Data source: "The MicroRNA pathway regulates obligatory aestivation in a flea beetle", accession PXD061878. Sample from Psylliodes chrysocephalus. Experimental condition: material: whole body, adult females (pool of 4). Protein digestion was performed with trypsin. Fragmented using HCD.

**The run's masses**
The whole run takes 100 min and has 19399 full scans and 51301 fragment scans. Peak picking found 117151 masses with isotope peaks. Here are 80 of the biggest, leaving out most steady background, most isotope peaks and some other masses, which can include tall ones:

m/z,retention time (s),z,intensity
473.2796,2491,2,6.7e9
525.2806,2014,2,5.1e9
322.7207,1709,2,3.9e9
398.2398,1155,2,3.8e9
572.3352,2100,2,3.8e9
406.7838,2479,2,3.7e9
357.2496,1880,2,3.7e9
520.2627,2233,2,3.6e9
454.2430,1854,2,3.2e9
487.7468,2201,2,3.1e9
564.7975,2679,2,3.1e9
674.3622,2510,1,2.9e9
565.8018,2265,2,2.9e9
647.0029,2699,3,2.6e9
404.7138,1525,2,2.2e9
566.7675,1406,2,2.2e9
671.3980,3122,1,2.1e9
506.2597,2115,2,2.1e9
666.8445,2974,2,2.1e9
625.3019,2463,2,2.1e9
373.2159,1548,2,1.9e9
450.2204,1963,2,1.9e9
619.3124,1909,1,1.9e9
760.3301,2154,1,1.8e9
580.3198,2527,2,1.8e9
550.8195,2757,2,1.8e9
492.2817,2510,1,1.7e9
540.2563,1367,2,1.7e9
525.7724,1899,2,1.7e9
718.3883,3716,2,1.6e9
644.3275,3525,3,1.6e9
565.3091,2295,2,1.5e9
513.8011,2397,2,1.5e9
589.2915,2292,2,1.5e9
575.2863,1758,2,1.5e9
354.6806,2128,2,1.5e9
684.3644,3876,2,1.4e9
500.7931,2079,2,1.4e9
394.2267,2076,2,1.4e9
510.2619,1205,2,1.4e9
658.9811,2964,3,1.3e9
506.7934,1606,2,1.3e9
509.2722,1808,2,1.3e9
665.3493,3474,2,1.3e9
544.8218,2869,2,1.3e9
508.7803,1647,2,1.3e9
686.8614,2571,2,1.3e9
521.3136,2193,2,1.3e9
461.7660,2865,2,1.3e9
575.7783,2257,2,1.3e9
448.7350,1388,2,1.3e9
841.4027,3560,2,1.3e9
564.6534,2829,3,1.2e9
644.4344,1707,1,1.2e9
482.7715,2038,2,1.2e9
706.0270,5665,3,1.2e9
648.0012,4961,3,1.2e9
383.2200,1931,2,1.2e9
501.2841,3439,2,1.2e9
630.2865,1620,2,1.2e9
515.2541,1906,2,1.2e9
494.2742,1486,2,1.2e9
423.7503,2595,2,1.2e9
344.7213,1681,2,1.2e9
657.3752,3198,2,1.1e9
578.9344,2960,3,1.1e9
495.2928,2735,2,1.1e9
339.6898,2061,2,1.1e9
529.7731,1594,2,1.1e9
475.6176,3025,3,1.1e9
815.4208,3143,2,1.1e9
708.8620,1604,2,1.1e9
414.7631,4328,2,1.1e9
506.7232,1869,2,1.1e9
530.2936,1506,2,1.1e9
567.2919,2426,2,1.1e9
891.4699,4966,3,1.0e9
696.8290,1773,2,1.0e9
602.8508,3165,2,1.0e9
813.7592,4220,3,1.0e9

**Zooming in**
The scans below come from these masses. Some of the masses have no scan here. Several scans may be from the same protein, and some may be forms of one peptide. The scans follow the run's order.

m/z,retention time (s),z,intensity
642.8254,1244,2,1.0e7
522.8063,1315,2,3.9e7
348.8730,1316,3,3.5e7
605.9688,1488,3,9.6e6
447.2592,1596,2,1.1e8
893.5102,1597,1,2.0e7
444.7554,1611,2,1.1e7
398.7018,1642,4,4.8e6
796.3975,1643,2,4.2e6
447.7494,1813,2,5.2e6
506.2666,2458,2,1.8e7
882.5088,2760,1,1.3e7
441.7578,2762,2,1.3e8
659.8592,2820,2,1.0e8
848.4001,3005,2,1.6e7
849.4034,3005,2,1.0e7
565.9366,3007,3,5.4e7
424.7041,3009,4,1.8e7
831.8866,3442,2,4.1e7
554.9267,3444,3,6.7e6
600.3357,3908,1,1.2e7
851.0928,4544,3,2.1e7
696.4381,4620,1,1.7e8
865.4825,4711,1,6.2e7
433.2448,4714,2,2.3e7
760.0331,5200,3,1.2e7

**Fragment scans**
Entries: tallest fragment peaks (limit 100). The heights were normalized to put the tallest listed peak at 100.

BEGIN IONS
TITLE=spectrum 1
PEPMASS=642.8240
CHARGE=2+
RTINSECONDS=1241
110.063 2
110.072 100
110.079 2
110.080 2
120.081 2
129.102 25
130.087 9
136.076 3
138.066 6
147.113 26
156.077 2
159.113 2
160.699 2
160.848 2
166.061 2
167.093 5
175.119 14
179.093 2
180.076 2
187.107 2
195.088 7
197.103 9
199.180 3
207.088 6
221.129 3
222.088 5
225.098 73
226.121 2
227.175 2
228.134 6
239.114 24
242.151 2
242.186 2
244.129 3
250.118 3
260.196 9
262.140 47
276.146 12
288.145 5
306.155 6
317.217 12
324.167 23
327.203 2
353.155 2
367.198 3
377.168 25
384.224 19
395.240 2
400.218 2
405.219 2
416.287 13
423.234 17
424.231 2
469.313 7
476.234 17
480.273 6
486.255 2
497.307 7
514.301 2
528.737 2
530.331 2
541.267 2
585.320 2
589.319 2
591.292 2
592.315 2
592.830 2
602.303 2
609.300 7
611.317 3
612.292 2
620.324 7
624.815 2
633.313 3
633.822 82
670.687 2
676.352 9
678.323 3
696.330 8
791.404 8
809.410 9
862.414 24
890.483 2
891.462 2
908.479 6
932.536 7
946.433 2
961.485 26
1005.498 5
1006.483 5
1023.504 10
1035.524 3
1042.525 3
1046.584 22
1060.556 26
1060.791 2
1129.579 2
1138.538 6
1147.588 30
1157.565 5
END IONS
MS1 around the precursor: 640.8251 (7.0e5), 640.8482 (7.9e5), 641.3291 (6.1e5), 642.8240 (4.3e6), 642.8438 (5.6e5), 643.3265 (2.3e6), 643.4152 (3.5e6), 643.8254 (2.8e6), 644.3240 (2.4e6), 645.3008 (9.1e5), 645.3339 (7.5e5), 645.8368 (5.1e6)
Matched peaks: 147.11: y1 +K; 262.14: y2 +D; 377.17: y3 +D; 476.23: y4 +V; 589.32: y5 +I; 676.35: y6 +S; 862.41: y8 +GE; 961.49: y9 +V; 1060.56: y10 +V; 1147.59: y11 +S; 225.10: b2 +HS; 324.17: b3 +V; 423.23: b4 +V; 609.30: b6 +GE; 696.33: b7 +S; 809.41: b8 +I; 908.48: b9 +V; 1023.50: b10 +D; 1138.54: b11 +D; 129.10: y1-H2O; 130.09: y1-NH3; 244.13: y2-H2O; 1129.58: y11-H2O; 207.09: b2-H2O; 306.16: b3-H2O; 591.29: b6-H2O; 678.32: b7-H2O; 791.40: b8-H2O; 890.48: b9-H2O; 1005.50: b10-H2O; 197.10: a2; 395.24: a4; 633.82: p-H2O 2+; 159.11: int. SV-CO; 187.11: int. SV; 110.07: Imm-H
Putative peptide: HSVVGESIVDDK
Confidence: very strong, 99%
Source protein: GH18 domain-containing protein (PSYICH_LOCUS14918, A0A9P0D5I4)

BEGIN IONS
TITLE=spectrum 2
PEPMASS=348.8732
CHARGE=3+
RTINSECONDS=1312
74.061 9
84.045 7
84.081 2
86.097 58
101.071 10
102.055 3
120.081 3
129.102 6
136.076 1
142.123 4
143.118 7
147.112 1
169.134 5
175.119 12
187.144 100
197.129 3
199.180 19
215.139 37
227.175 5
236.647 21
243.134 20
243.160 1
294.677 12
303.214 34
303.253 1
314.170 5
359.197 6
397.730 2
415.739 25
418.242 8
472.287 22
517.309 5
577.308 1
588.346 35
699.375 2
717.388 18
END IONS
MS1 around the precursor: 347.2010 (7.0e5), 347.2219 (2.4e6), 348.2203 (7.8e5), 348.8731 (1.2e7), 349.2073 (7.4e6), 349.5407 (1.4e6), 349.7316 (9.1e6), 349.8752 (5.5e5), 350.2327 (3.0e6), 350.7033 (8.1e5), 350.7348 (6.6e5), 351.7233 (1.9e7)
Matched peaks: 175.12: y1 +R; 303.21: y2 +K; 418.24: y3 +D; 517.31: y4 +V; 588.35: y5 +A; 294.68: y5 2+; 717.39: y6 +E; 359.20: y6 2+; 415.74: y7 2+ +L; 472.29: y8 2+ +I; 215.14: b2 +TI; 699.38: y6-H2O; 197.13: b2-H2O; 74.06: a1; 187.14: a2; 199.18: int. IL-CO; 227.18: int. IL; 243.13: int. LE; 314.17: int. LEA; 84.05: Imm-E-H2O; 84.08: Imm-K-NH3; 86.10: Imm-L/I; 102.06: Imm-E
Putative peptide: TILEAVDKR
Confidence: very strong, 99%
Source protein: GH18 domain-containing protein (PSYICH_LOCUS14918, A0A9P0D5I4)

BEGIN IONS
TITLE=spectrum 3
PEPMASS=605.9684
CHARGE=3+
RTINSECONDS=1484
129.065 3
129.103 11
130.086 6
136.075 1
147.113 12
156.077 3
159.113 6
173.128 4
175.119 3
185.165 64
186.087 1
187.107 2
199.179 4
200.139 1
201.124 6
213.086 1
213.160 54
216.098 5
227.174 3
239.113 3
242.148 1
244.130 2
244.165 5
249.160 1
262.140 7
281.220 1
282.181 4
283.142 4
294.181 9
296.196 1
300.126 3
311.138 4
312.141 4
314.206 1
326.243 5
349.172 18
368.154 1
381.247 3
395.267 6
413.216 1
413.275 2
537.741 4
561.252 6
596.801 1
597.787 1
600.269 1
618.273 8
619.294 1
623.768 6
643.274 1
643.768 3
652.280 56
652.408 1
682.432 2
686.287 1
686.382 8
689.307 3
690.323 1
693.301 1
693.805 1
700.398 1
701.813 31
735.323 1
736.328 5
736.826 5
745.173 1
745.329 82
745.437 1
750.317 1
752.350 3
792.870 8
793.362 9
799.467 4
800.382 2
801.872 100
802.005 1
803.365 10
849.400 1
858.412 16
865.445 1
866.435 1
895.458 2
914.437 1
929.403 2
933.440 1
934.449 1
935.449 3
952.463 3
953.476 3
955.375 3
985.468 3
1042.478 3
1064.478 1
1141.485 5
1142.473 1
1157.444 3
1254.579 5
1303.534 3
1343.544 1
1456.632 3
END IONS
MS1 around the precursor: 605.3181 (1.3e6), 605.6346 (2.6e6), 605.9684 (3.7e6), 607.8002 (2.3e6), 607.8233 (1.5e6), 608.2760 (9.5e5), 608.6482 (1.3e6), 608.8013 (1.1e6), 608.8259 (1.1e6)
Matched peaks: 147.11: y1 +K; 262.14: y2 +D; 349.17: y3 +S; 561.25: y5 +PD; 618.27: y6 +G; 689.31: y7 +A; 537.74: y10 2+ +RDN; 623.77: y12 2+ +GD; 652.28: y13 2+ +G; 701.81: y14 2+ +V; 745.33: y15 2+ +S; 801.87: y16 2+ +L; 858.41: y17 2+ +L; 213.16: b2 +VL; 326.24: b3 +L; 413.28: b4 +S; 129.10: y1-H2O; 130.09: y1-NH3; 244.13: y2-H2O; 643.27: y13-H2O 2+; 643.77: y13-NH3 2+; 693.30: y14-NH3 2+; 736.33: y15-H2O 2+; 792.87: y16-H2O 2+; 793.36: y16-NH3 2+; 849.40: y17-H2O 2+; 395.27: b4-H2O; 185.17: a2; 129.07: int. AG; 159.11: int. SV-CO; 173.13: int. LS-CO; 186.09: int. NA; 187.11: int. SV; 199.18: int. LL-CO; 201.12: int. LS; 213.09: int. PD; 227.17: int. LL; 296.20: int. LLS-H2O; 314.21: int. LLS; 693.81: y14-NH3 2+ isotope; 736.83: y15-H2O 2+ isotope
Putative peptide: VLLSVGGDRDNAGPDSDK with an M+1 precursor
Confidence: very strong, 99%
Source protein: GH18 domain-containing protein (PSYICH_LOCUS14918, A0A9P0D5I4)

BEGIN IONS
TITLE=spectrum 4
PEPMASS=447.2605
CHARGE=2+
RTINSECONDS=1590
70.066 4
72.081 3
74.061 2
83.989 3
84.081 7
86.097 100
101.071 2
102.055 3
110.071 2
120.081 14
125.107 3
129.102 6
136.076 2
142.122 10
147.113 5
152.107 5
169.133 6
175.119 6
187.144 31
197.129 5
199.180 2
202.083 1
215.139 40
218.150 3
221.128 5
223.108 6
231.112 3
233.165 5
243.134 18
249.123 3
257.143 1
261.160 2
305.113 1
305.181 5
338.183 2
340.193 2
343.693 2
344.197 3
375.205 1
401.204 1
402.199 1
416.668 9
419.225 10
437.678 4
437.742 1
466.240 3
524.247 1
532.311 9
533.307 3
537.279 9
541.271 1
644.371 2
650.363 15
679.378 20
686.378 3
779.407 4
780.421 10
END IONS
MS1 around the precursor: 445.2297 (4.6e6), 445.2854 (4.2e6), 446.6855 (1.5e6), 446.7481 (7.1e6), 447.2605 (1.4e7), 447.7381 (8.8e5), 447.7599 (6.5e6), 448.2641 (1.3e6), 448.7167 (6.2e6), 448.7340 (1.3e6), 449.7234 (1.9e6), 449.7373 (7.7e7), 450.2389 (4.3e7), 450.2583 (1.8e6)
Matched peaks: 147.11: y1 +K; 218.15: y2 +A; 305.18: y3 +S; 419.23: y4 +N; 532.31: y5 +I; 679.38: y6 +F; 340.19: y6 2+; 780.42: y7 +T; 215.14: b2 +LT; 129.10: y1-H2O; 402.20: y4-NH3; 197.13: b2-H2O; 344.20: b3-H2O; 187.14: a2; 202.08: int. NS; 221.13: int. TF-CO; 231.11: int. TF-H2O; 233.17: int. FI-CO; 249.12: int. TF; 261.16: int. FI; 375.21: int. FIN; 74.06: Imm-T; 84.08: Imm-K-NH3; 86.10: Imm-L/I; 120.08: Imm-F
Putative peptide: LTFINSAK
Confidence: very strong, 99%
Source protein: GH18 domain-containing protein (PSYICH_LOCUS14918, A0A9P0D5I4)
Likely also present: LELAQYR (2+), giving 175.12: y1; 243.13: b2; 338.18: y2; 466.24: y3; 537.28: y4; 650.36: y5; 779.41: y6

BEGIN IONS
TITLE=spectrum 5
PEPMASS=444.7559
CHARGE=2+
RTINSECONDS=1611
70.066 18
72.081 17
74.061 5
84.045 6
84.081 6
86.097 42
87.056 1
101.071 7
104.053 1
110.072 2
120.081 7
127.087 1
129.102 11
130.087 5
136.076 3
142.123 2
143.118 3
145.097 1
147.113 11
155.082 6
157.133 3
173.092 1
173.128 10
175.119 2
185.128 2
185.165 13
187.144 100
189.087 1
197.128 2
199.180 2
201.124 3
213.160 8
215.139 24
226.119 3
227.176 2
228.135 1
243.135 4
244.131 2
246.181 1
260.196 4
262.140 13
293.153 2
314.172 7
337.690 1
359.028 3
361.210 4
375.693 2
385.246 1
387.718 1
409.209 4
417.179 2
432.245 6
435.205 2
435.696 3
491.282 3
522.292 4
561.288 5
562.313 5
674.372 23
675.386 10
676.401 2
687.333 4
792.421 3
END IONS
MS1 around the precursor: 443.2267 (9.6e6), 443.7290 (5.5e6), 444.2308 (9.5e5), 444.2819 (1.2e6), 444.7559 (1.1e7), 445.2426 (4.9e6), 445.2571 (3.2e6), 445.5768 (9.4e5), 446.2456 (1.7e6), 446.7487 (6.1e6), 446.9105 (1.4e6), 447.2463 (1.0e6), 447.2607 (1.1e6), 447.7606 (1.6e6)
Relative to scan 2, this peptide measures about 156.10 Da lighter. Recurring here: scan 2's b2. Shifted by that mass: scan 2's y2 to 147.11 (y1 here), y3 to 262.14 (y2 here), y4 to 361.21 (y3 here), y5 to 432.25 (y4 here), y6 to 561.29 (y5 here).
Matched peaks: 147.11: y1 +K; 262.14: y2 +D; 361.21: y3 +V; 432.25: y4 +A; 561.29: y5 +E; 674.37: y6 +L; 337.69: y6 2+; 215.14: b2 +TI; 129.10: y1-H2O; 130.09: y1-NH3; 244.13: y2-H2O; 197.13: b2-H2O; 74.06: a1; 187.14: a2; 199.18: int. IL-CO; 227.18: int. IL; 243.14: int. LE; 314.17: int. LEA; 72.08: Imm-V; 84.05: Imm-E-H2O; 84.08: Imm-K-NH3; 86.10: Imm-L/I
Putative peptide: TILEAVDK
Confidence: very strong, 99%
Source protein: GH18 domain-containing protein (PSYICH_LOCUS14918, A0A9P0D5I4)

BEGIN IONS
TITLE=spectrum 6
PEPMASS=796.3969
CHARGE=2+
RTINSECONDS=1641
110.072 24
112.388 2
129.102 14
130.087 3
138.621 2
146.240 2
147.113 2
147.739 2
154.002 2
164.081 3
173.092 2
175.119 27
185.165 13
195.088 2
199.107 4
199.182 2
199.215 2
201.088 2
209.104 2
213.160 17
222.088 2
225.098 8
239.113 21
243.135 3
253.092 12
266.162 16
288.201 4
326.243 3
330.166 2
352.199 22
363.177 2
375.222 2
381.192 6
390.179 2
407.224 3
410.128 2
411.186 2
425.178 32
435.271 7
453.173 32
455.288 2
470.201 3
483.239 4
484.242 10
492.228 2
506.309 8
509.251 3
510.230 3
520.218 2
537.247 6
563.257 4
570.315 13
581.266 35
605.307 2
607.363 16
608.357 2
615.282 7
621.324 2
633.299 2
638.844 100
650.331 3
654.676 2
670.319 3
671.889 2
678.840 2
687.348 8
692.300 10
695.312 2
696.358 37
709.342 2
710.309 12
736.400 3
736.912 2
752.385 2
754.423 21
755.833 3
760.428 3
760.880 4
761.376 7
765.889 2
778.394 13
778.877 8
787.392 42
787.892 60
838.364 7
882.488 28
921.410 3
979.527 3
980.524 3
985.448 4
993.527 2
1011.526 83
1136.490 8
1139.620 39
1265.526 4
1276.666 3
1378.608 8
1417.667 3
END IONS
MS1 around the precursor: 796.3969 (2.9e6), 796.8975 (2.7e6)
Matched peaks: 175.12: y1 +R; 288.20: y2 +I; 435.27: y3 +F; 506.31: y4 +A; 607.36: y5 +T; 754.42: y6 +F; 882.49: y7 +Q; 1011.53: y8 +E; 1139.62: y9 +K; 570.32: y9 2+; 1276.67: y10 +H; 638.84: y10 2+; 696.36: y11 2+ +D; 760.88: y12 2+ +E; 201.09: b2 +AE; 453.17: b4 +DH; 581.27: b5 +K; 710.31: b6 +E; 838.36: b7 +Q; 985.45: b8 +F; 1417.67: b12; 709.34: b12 2+; 993.53: y8-H2O; 687.35: y11-H2O 2+; 563.26: b5-H2O; 692.30: b6-H2O; 173.09: a2; 425.18: a4; 787.39: p-H2O 2+; 787.89: p-NH3 2+; 225.10: int. DH-CO; 253.09: int. DH; 266.16: int. HK; 510.23: int. EDHK; 110.07: Imm-H; 761.38: y12 2+ isotope
Putative peptide: AEDHKEQFTAFIR
Confidence: very strong, 99%
Source protein: GH18 domain-containing protein (PSYICH_LOCUS14918, A0A9P0D5I4)

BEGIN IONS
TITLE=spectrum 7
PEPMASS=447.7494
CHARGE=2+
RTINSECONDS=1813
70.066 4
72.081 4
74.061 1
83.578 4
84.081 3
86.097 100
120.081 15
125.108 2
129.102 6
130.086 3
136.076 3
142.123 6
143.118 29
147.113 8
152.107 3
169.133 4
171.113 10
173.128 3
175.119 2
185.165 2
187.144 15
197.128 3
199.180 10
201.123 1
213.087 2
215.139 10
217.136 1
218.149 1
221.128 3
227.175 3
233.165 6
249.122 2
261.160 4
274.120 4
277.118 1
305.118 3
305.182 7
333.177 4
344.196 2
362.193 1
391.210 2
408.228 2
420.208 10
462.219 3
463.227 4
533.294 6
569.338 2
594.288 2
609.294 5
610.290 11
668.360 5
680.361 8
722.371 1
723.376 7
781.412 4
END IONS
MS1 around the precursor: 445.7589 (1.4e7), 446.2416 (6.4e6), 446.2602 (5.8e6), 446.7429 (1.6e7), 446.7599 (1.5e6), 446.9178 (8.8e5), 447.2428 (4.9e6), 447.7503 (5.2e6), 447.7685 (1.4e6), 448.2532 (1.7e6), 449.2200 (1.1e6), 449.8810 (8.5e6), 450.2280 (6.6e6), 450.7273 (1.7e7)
Against scan 4, this peptide measures about 0.98 Da heavier. Shared peaks include scan 4's b2, y1, y2 and y3. Moved by the same mass: that scan's y4 to 420.21, y5 to 533.29, y6 to 680.36, y7 to 781.41.
Matched peaks: 147.11: y1 +K; 218.15: y2 +A; 305.18: y3 +S; 420.21: y4 +N(deam); 533.29: y5 +I; 680.36: y6 +F; 781.41: y7 +T; 391.21: y7 2+; 215.14: b2 +LT; 129.10: y1-H2O; 130.09: y1-NH3; 201.12: y2-NH3; 197.13: b2-H2O; 344.20: b3-H2O; 187.14: a2; 221.13: int. TF-CO; 233.17: int. FI-CO; 249.12: int. TF; 261.16: int. FI; 74.06: Imm-T; 84.08: Imm-K-NH3; 86.10: Imm-L/I; 120.08: Imm-F
Putative peptide: LTFIN(deam)SAK
Confidence: very strong, 99%
Source protein: GH18 domain-containing protein (PSYICH_LOCUS14918, A0A9P0D5I4)

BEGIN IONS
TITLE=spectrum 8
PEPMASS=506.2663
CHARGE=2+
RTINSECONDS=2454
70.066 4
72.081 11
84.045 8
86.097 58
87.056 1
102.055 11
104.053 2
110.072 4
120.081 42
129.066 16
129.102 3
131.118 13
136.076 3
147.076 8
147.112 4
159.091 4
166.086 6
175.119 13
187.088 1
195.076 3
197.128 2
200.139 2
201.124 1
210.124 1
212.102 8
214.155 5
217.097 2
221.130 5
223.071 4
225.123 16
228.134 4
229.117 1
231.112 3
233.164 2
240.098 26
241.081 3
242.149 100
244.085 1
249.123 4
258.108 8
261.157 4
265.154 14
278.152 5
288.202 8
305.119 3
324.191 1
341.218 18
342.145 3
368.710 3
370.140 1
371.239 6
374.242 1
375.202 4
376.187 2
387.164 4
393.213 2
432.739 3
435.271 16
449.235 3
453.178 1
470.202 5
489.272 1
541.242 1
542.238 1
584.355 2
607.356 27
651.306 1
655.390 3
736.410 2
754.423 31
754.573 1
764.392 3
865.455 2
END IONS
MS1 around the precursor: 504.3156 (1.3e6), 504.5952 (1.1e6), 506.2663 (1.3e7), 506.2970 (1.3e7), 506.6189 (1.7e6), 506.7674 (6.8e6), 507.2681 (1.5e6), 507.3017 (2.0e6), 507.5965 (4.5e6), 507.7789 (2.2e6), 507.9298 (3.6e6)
Relative to scan 6, the neutral mass is about 580.26 Da lighter. Recurring here: scan 6's y1, y2, y3, y5 and y6. Shifted by that mass: that scan's b7 to 258.11 (b2 here).
Matched peaks: 175.12: y1 +R; 288.20: y2 +I; 435.27: y3 +F; 607.36: y5 +TA; 754.42: y6 +F; 258.11: b2 +EQ; 736.41: y6-H2O; 368.71: y6-H2O 2+; 865.46: y7-NH3; 432.74: y7-H2O 2+; 240.10: b2-H2O; 241.08: b2-NH3; 387.16: b3-H2O; 102.06: a1; 221.13: int. FT-CO; 231.11: int. FT-H2O; 233.16: int. FI-CO; 249.12: int. FT; 261.16: int. FI; 84.05: Imm-E-H2O; 86.10: Imm-L/I; 120.08: Imm-F
Putative peptide: EQFTAFIR
Confidence: moderate, 80%
Source protein: GH18 domain-containing protein (PSYICH_LOCUS14918, A0A9P0D5I4), if the peptide is right
Likely also present: VADHIDLVANVPVR (3+), giving 371.24: y3; 584.36: y5; 651.31: b6; 655.39: y6; 764.39: b7

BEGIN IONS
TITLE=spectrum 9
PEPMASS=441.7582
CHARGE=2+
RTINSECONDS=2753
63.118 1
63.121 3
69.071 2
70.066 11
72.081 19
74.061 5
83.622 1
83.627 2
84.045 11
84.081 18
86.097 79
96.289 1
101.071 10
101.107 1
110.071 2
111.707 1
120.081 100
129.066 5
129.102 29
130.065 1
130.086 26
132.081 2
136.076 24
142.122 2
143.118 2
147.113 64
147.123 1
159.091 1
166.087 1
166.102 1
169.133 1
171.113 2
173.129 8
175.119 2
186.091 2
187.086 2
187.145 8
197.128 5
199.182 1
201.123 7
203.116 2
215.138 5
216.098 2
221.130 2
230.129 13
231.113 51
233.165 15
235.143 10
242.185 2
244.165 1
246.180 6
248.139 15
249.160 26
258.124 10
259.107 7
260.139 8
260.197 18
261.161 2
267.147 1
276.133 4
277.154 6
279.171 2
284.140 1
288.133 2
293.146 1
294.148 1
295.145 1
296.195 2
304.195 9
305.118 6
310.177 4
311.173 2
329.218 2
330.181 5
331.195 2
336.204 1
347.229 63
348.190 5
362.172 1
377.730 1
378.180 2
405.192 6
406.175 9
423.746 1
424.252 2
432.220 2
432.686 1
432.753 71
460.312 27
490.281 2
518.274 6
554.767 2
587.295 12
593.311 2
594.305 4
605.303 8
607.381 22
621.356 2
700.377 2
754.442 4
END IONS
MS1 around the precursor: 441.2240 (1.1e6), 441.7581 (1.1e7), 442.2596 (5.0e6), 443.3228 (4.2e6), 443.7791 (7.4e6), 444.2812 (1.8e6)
Matched peaks: 147.11: y1 +K; 260.20: y2 +I; 347.23: y3 +S; 460.31: y4 +I; 607.38: y5 +F; 304.20: y5 2+; 754.44: y6 +F; 377.73: y6 2+; 276.13: b2 +QF; 129.10: y1-H2O; 130.09: y1-NH3; 242.19: y2-H2O; 329.22: y3-H2O; 258.12: b2-H2O; 259.11: b2-NH3; 405.19: b3-H2O; 406.18: b3-NH3; 518.27: b4-H2O; 605.30: b5-H2O; 101.07: a1; 248.14: a2; 432.75: p-H2O 2+; 173.13: int. IS-CO; 201.12: int. IS; 233.17: int. FI-CO; 261.16: int. FI; 267.15: int. FF-CO; 295.15: int. FF; 330.18: int. FIS-H2O; 348.19: int. FIS; 84.05: Imm-Q-NH3; 84.08: Imm-K-NH3; 86.10: Imm-L/I; 101.11: Imm-K; 120.08: Imm-F
Putative peptide: QFFISIK
Confidence: very strong, 99%
Source protein: GH18 domain-containing protein (PSYICH_LOCUS14918, A0A9P0D5I4)

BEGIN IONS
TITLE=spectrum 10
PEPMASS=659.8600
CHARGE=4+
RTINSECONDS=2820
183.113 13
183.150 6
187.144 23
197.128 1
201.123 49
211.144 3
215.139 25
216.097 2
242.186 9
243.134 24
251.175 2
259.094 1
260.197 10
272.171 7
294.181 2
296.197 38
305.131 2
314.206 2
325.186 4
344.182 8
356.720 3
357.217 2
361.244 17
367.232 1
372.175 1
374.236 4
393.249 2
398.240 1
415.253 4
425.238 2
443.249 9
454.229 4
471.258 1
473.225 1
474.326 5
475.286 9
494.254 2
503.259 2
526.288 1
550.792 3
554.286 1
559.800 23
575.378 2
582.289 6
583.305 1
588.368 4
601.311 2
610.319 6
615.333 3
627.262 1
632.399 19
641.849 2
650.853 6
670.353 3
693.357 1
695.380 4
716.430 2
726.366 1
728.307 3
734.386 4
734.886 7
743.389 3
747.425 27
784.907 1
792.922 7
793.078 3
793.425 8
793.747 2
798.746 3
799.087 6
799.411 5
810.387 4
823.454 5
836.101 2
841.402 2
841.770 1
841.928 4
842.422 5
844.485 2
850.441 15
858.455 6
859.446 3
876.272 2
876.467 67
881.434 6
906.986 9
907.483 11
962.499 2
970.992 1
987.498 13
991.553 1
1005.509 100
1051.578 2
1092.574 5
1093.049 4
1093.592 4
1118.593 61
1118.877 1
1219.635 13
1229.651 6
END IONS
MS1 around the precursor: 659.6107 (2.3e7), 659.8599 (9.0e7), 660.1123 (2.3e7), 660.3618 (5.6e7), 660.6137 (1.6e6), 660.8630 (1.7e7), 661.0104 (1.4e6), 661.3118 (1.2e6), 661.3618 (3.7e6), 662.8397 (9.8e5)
Matched peaks: 260.20: y2 +LK; 374.24: y3 +N; 475.29: y4 +T; 588.37: y5 +I; 716.43: y6 +Q; 844.49: y7 +Q; 991.55: y8 +F; 1229.65: y10 +HT; 615.33: y10 2+; 743.39: y12 2+ +QQ; 792.92: y13 2+ +V; 850.44: y14 2+ +D; 906.99: y15 2+ +L; 1092.57: y18 2+ +NEQ; 798.75: y20 3+ +PL; 242.19: b2 +IK; 823.45: b7; 1051.58: b9 +LD; 526.29: b9 2+; 357.22: y3-NH3; 670.35: y11-H2O 2+; 734.39: y12-H2O 2+; 734.89: y12-NH3 2+; 841.93: y14-NH3 2+; 962.50: y16-NH3 2+; 695.38: b12-NH3 2+; 793.43: y13 2+ isotope; 799.09: y20 3+ isotope; 907.48: y15 2+ isotope
Putative peptide: IKPLNEQLDVQQHTFQQITNLK with an M+1 precursor
Confidence: very strong, 99%
Source protein: GH18 domain-containing protein (PSYICH_LOCUS14918, A0A9P0D5I4)

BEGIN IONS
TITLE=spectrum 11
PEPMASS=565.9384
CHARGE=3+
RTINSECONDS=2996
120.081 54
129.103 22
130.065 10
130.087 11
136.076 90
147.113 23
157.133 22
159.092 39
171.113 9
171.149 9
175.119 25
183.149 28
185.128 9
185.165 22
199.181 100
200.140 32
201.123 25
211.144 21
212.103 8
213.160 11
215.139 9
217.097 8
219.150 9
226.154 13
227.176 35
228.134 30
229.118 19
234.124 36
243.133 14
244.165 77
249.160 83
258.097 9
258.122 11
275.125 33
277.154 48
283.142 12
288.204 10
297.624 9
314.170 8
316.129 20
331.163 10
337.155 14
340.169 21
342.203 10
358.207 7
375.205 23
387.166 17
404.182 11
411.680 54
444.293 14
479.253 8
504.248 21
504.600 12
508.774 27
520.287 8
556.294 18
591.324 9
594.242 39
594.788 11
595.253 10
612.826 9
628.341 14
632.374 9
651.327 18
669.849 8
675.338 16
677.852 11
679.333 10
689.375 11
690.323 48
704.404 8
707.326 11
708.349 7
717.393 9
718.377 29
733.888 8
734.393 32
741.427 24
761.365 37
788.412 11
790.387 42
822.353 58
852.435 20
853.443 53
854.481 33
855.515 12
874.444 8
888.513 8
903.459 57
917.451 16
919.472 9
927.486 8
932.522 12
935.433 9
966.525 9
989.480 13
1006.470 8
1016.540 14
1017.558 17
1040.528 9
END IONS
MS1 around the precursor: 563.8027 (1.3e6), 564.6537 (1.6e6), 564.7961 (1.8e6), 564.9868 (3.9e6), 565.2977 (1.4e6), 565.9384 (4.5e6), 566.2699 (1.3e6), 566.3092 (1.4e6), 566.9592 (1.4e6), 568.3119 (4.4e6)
Matched peaks: 147.11: y1 +K; 244.17: y2 +P; 375.21: y3 +M; 504.25: y4 +E; 690.32: y5 +W; 761.37: y6 +A; 874.44: y7 +L; 989.48: y8 +D; 275.13: b2 +HH; 594.24: b5 +FDG; 297.62: b5 2+; 707.33: b6 +I; 822.35: b7 +D; 411.68: b7 2+; 935.43: b8 +L; 1006.47: b9 +A; 129.10: y1-H2O; 130.09: y1-NH3; 226.15: y2-H2O; 337.16: y5-NH3 2+; 404.18: b3-H2O; 679.33: a6; 342.20: int. IDL; 387.17: int. AWE; 120.08: Imm-F; 159.09: Imm-W
Putative peptide: HHFDGIDLAWEMPK
Confidence: very strong, 99%
Source protein: GH18 domain-containing protein (PSYICH_LOCUS14918, A0A9P0D5I4)

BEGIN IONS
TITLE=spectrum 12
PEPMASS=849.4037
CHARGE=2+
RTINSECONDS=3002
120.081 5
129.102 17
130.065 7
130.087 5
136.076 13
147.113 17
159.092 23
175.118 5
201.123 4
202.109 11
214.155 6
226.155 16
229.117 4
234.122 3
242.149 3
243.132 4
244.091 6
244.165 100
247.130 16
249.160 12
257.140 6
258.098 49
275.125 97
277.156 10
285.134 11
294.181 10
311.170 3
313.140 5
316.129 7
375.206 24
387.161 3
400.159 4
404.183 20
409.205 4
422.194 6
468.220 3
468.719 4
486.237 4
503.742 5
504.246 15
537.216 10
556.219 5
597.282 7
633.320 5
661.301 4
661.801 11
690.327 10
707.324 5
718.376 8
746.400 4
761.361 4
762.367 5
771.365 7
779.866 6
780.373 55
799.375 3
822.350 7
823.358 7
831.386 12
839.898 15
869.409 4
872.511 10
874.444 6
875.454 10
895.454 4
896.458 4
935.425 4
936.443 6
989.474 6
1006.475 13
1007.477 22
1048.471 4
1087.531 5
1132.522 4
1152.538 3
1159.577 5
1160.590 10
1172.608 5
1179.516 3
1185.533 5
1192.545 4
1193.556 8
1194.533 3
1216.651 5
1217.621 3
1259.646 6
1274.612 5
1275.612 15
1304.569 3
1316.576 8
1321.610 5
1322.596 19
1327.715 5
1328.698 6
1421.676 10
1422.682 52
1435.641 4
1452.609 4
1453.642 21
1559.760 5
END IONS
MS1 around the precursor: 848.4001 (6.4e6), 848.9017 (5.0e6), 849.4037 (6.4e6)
Matched peaks: 147.11: y1 +K; 244.17: y2 +P; 375.21: y3 +M; 504.25: y4 +E; 690.33: y5 +W; 761.36: y6 +A; 874.44: y7 +L; 989.47: y8 +D; 1159.58: y10 +GI; 1274.61: y11 +D; 1421.68: y12 +F; 779.87: y13 2+ +H; 275.13: b2 +HH; 422.19: b3 +F; 537.22: b4 +D; 707.32: b6 +GI; 822.35: b7 +D; 935.43: b8 +L; 468.22: b8 2+; 1006.48: b9 +A; 503.74: b9 2+; 1192.55: b10 +W; 1321.61: b11 +E; 661.30: b11 2+; 129.10: y1-H2O; 130.09: y1-NH3; 226.16: y2-H2O; 486.24: y4-H2O; 771.37: y13-NH3 2+; 404.18: b3-H2O; 247.13: a2; 839.90: p-NH3 2+; 201.12: int. ID-CO; 229.12: int. ID; 257.14: int. HF-CO; 285.13: int. HF; 316.13: int. WE; 400.16: int. HFD; 120.08: Imm-F; 159.09: Imm-W; 468.72: b8 2+ isotope; 661.80: b11 2+ isotope; 762.37: y6 isotope; 780.37: y13 2+ isotope; 823.36: b7 isotope; 875.45: y7 isotope; 1007.48: b9 isotope; 1193.56: b10 isotope; 1275.61: y11 isotope; 1422.68: y12 isotope
Putative peptide: HHFDGIDLAWEMPK with an M+2 precursor
Confidence: very strong, 99%
Source protein: GH18 domain-containing protein (PSYICH_LOCUS14918, A0A9P0D5I4)

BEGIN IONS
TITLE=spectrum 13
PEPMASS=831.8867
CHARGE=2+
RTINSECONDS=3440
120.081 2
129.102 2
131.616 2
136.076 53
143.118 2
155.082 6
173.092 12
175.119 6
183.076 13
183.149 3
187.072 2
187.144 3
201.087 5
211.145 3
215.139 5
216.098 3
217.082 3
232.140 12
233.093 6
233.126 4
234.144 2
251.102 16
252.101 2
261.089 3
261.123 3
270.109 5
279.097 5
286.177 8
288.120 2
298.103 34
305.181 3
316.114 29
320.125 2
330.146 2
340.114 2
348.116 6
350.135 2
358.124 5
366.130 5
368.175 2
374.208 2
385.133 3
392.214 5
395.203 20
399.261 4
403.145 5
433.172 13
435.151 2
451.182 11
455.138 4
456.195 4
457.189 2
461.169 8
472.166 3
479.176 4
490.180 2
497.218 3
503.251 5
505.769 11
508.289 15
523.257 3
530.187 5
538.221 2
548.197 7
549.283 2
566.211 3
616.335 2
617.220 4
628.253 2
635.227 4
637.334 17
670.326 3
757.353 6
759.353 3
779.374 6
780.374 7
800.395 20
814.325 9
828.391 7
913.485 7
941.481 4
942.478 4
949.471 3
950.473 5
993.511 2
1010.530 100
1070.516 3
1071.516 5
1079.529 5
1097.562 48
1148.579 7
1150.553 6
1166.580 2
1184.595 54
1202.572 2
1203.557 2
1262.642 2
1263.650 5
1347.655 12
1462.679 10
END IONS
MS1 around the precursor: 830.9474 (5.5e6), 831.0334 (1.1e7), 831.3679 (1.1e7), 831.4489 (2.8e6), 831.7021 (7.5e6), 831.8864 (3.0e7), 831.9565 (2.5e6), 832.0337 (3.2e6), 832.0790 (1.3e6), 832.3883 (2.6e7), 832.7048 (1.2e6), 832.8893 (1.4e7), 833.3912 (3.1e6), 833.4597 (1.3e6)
Matched peaks: 175.12: y1 +R; 232.14: y2 +G; 395.20: y3 +Y; 508.29: y4 +I; 637.33: y5 +E; 800.40: y6 +Y; 913.49: y7 +L; 1010.53: y8 +P; 505.77: y8 2+; 1097.56: y9 +S; 549.28: y9 2+; 1184.60: y10 +S; 1347.66: y11 +Y; 1462.68: y12 +D; 201.09: b2 +EA; 316.11: b3 +D; 479.18: b4 +Y; 566.21: b5 +S; 993.51: y8-NH3; 1166.58: y10-H2O; 183.08: b2-H2O; 298.10: b3-H2O; 461.17: b4-H2O; 548.20: b5-H2O; 635.23: b6-H2O; 173.09: a2; 288.12: a3; 451.18: a4; 183.15: int. PL-CO; 187.07: int. AD; 211.15: int. PL; 233.09: int. YS-H2O; 251.10: int. YS; 279.10: int. DY; 348.12: int. DYS-H2O; 350.14: int. ADY; 366.13: int. DYS; 374.21: int. PLY; 503.25: int. PLYE; 616.34: int. PLYEI; 136.08: Imm-Y
Putative peptide: EADYSSPLYEIYGR
Confidence: very strong, 99%
Source protein: GH18 domain-containing protein (PSYICH_LOCUS14918, A0A9P0D5I4)
Likely also present: VMHEMGEPYSQMELASFMSASK (3+), giving 234.14: y2; 305.18: y3; 368.18: b3; 392.21: y4; 497.22: b4; 523.26: y5; 670.33: y6; 757.35: y7; 814.33: b7; 828.39: y8; 941.48: y9; 1070.52: y10

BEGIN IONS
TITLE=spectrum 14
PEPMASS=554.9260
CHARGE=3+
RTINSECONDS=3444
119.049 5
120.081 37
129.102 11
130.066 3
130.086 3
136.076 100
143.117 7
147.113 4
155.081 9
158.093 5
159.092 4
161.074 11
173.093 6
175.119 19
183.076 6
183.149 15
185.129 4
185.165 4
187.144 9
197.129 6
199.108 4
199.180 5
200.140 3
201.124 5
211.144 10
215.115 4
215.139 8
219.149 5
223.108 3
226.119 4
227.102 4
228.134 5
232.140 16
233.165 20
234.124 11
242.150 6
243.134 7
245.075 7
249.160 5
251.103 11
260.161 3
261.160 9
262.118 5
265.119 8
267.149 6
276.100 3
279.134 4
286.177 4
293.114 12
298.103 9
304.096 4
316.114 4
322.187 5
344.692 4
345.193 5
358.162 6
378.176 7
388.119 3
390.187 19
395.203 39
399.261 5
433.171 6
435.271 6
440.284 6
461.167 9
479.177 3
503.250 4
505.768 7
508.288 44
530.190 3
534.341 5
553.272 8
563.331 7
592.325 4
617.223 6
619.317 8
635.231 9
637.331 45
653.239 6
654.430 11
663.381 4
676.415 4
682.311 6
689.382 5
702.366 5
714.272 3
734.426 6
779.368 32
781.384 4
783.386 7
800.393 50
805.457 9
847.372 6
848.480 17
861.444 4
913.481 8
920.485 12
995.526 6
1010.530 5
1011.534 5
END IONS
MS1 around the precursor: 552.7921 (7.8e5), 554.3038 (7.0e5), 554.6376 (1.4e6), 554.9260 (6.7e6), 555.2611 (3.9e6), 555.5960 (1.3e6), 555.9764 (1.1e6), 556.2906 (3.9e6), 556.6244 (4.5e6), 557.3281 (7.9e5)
The same neutral mass as scan 13, in a different charge state and at about the same time. Shared peaks include scan 13's y2, y3, y4, y5, y6, y7, y8 and y8 2+.
Matched peaks: 175.12: y1 +R; 232.14: y2 +G; 395.20: y3 +Y; 508.29: y4 +I; 637.33: y5 +E; 800.39: y6 +Y; 913.48: y7 +L; 1010.53: y8 +P; 505.77: y8 2+; 316.11: b3 +EAD; 479.18: b4 +Y; 653.24: b6 +SS; 158.09: y1-NH3; 215.12: y2-NH3; 378.18: y3-NH3; 619.32: y5-H2O; 183.08: b2-H2O; 298.10: b3-H2O; 461.17: b4-H2O; 635.23: b6-H2O; 173.09: a2; 183.15: int. PL-CO; 211.14: int. PL; 223.11: int. YS-CO; 243.13: int. EI; 251.10: int. YS; 265.12: int. YE-CO; 293.11: int. YE; 503.25: int. PLYE; 136.08: Imm-Y; 1011.53: y8 isotope
Putative peptide: EADYSSPLYEIYGR
Confidence: very strong, 99%
Source protein: GH18 domain-containing protein (PSYICH_LOCUS14918, A0A9P0D5I4)
Likely also present: TIAIIAEGIPENYTR (3+), giving 215.14: b2; 286.18: b3; 399.26: b4; 553.27: y4; 682.31: y5; 779.37: y6

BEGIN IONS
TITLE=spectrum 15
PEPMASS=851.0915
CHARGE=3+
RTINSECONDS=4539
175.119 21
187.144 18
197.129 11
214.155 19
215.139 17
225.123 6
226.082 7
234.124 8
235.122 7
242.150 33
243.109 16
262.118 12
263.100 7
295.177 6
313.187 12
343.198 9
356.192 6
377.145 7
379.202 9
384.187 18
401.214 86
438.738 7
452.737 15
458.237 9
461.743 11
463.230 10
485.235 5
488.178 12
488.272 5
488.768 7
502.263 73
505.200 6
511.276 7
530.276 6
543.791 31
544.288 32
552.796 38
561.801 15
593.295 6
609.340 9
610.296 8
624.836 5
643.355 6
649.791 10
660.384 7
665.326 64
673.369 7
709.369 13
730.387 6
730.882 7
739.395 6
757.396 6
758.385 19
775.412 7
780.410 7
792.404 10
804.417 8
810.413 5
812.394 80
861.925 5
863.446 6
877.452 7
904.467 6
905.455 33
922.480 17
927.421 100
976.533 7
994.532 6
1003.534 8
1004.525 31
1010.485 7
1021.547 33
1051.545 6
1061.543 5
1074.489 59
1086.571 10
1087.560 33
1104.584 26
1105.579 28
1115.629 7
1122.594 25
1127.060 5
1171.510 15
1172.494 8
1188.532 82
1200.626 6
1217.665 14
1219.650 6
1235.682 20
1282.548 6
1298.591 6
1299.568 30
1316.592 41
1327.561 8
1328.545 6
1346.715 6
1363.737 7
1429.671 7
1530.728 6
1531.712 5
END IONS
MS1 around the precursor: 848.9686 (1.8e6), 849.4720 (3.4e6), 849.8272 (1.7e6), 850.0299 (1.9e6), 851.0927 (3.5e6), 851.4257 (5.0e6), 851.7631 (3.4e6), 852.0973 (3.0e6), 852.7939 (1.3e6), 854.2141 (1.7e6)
Matched peaks: 175.12: y1 +R; 401.21: y3 +PE; 502.26: y4 +T; 665.33: y5 +Y; 812.39: y6 +F; 927.42: y7 +D; 1074.49: y8 +F; 1188.53: y9 +N; 1316.59: y10 +Q; 1429.67: y11 +L; 1530.73: y12 +T; 242.15: b2 +QL; 313.19: b3 +A; 660.38: b6 +PHL; 775.41: b7 +D; 922.48: b8 +F; 461.74: b8 2+; 1021.55: b9 +V; 511.28: b9 2+; 1122.59: b10 +T; 561.80: b10 2+; 1235.68: b11 +L; 1363.74: b12 +Q; 739.40: b13 2+ +N; 384.19: y3-NH3; 485.24: y4-NH3; 1171.51: y9-NH3; 1298.59: y10-H2O; 1299.57: y10-NH3; 649.79: y10-H2O 2+; 225.12: b2-NH3; 295.18: b3-H2O; 530.28: b5-NH3; 643.36: b6-NH3; 757.40: b7-H2O; 758.39: b7-NH3; 379.20: b7-H2O 2+; 904.47: b8-H2O; 905.46: b8-NH3; 452.74: b8-H2O 2+; 1003.53: b9-H2O; 1004.53: b9-NH3; 1104.58: b10-H2O; 552.80: b10-H2O 2+; 1217.67: b11-H2O; 609.34: b11-H2O 2+; 1346.72: b12-NH3; 673.37: b12-H2O 2+; 730.39: b13-H2O 2+; 730.88: b13-NH3 2+; 804.42: b14-NH3 2+; 861.93: b15-NH3 2+; 214.16: a2; 187.14: int. TL-CO; 197.13: int. TL-H2O; 215.14: int. TL; 234.12: int. NF-CO; 243.11: int. QN; 262.12: int. NF; 263.10: int. DF; 343.20: int. TLQ; 356.19: int. LQN; 377.15: int. NFD; 463.23: int. PHLD; 610.30: int. PHLDF; 709.37: int. PHLDFV; 1105.58: b10-H2O isotope
Putative peptide: QLAPHLDFVTLQNFDFYTPER
Confidence: very strong, 99%
Source protein: GH18 domain-containing protein (PSYICH_LOCUS14918, A0A9P0D5I4)

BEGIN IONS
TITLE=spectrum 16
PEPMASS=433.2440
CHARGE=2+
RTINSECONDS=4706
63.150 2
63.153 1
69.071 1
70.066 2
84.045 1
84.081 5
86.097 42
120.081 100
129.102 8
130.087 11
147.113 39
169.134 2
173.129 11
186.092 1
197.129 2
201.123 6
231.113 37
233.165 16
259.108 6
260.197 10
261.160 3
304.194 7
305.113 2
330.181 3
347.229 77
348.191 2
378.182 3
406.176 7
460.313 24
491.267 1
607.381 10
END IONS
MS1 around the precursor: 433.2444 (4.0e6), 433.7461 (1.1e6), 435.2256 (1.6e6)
Compared with scan 9, this peptide measures about 17.03 Da lighter. The peaks in common include scan 9's y1, y2, y3, y4, y5 and y5 2+. Shifted by that mass: that scan's b2 to 259.11.
Matched peaks: 147.11: y1 +K; 260.20: y2 +I; 347.23: y3 +S; 460.31: y4 +I; 607.38: y5 +F; 304.19: y5 2+; 259.11: b2 +(pyro)-QF; 406.18: b3 +F; 129.10: y1-H2O; 130.09: y1-NH3; 84.05: a1; 231.11: a2; 378.18: a3; 173.13: int. IS-CO; 201.12: int. IS; 233.17: int. FI-CO; 261.16: int. FI; 330.18: int. FIS-H2O; 348.19: int. FIS; 84.08: Imm-K-NH3; 86.10: Imm-L/I; 120.08: Imm-F
Putative peptide: (pyro)-QFFISIK
Confidence: very strong, 99%
Source protein: GH18 domain-containing protein (PSYICH_LOCUS14918, A0A9P0D5I4)

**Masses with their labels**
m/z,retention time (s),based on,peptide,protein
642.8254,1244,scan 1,HSVVGESIVDDK,GH18 domain-containing protein (A0A9P0D5I4)
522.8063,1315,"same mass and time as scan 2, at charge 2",TILEAVDKR,GH18 domain-containing protein (A0A9P0D5I4)
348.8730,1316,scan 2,TILEAVDKR,GH18 domain-containing protein (A0A9P0D5I4)
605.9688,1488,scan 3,VLLSVGGDRDNAGPDSDK with an M+1 precursor,GH18 domain-containing protein (A0A9P0D5I4)
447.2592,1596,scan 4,LTFINSAK,GH18 domain-containing protein (A0A9P0D5I4)
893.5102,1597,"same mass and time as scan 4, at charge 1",LTFINSAK,GH18 domain-containing protein (A0A9P0D5I4)
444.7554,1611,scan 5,TILEAVDK,GH18 domain-containing protein (A0A9P0D5I4)
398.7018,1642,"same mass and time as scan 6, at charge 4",AEDHKEQFTAFIR,GH18 domain-containing protein (A0A9P0D5I4)
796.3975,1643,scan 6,AEDHKEQFTAFIR,GH18 domain-containing protein (A0A9P0D5I4)
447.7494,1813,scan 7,LTFIN(deam)SAK,GH18 domain-containing protein (A0A9P0D5I4)
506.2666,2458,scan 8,EQFTAFIR (uncertain),"GH18 domain-containing protein (A0A9P0D5I4), if the peptide is right"
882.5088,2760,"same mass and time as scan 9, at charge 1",QFFISIK,GH18 domain-containing protein (A0A9P0D5I4)
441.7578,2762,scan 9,QFFISIK,GH18 domain-containing protein (A0A9P0D5I4)
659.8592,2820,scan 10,IKPLNEQLDVQQHTFQQITNLK with an M+1 precursor,GH18 domain-containing protein (A0A9P0D5I4)
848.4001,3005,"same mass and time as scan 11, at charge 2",HHFDGIDLAWEMPK,GH18 domain-containing protein (A0A9P0D5I4)
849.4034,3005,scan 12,HHFDGIDLAWEMPK with an M+2 precursor,GH18 domain-containing protein (A0A9P0D5I4)
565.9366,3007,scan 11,HHFDGIDLAWEMPK,GH18 domain-containing protein (A0A9P0D5I4)
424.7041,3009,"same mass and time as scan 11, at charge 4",HHFDGIDLAWEMPK,GH18 domain-containing protein (A0A9P0D5I4)
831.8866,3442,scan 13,EADYSSPLYEIYGR,GH18 domain-containing protein (A0A9P0D5I4)
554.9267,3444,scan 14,EADYSSPLYEIYGR,GH18 domain-containing protein (A0A9P0D5I4)
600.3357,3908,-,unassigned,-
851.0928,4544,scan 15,QLAPHLDFVTLQNFDFYTPER,GH18 domain-containing protein (A0A9P0D5I4)
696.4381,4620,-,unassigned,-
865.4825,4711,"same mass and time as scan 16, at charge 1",(pyro)-QFFISIK,GH18 domain-containing protein (A0A9P0D5I4)
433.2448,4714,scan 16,(pyro)-QFFISIK,GH18 domain-containing protein (A0A9P0D5I4)
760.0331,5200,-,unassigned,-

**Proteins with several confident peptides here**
- Scans 1, 2, 3, 4, 5, 6, 7, 9, 10, 11, 12, 13, 14, 15 and 16: 11 peptides of GH18 domain-containing protein (PSYICH_LOCUS14918, A0A9P0D5I4). These scans cover residues 101-122, 130-147, 153-169, 175-188, 200-231, 262-282 and 286-299 of its 484 residues. Scan 8 may belong here too.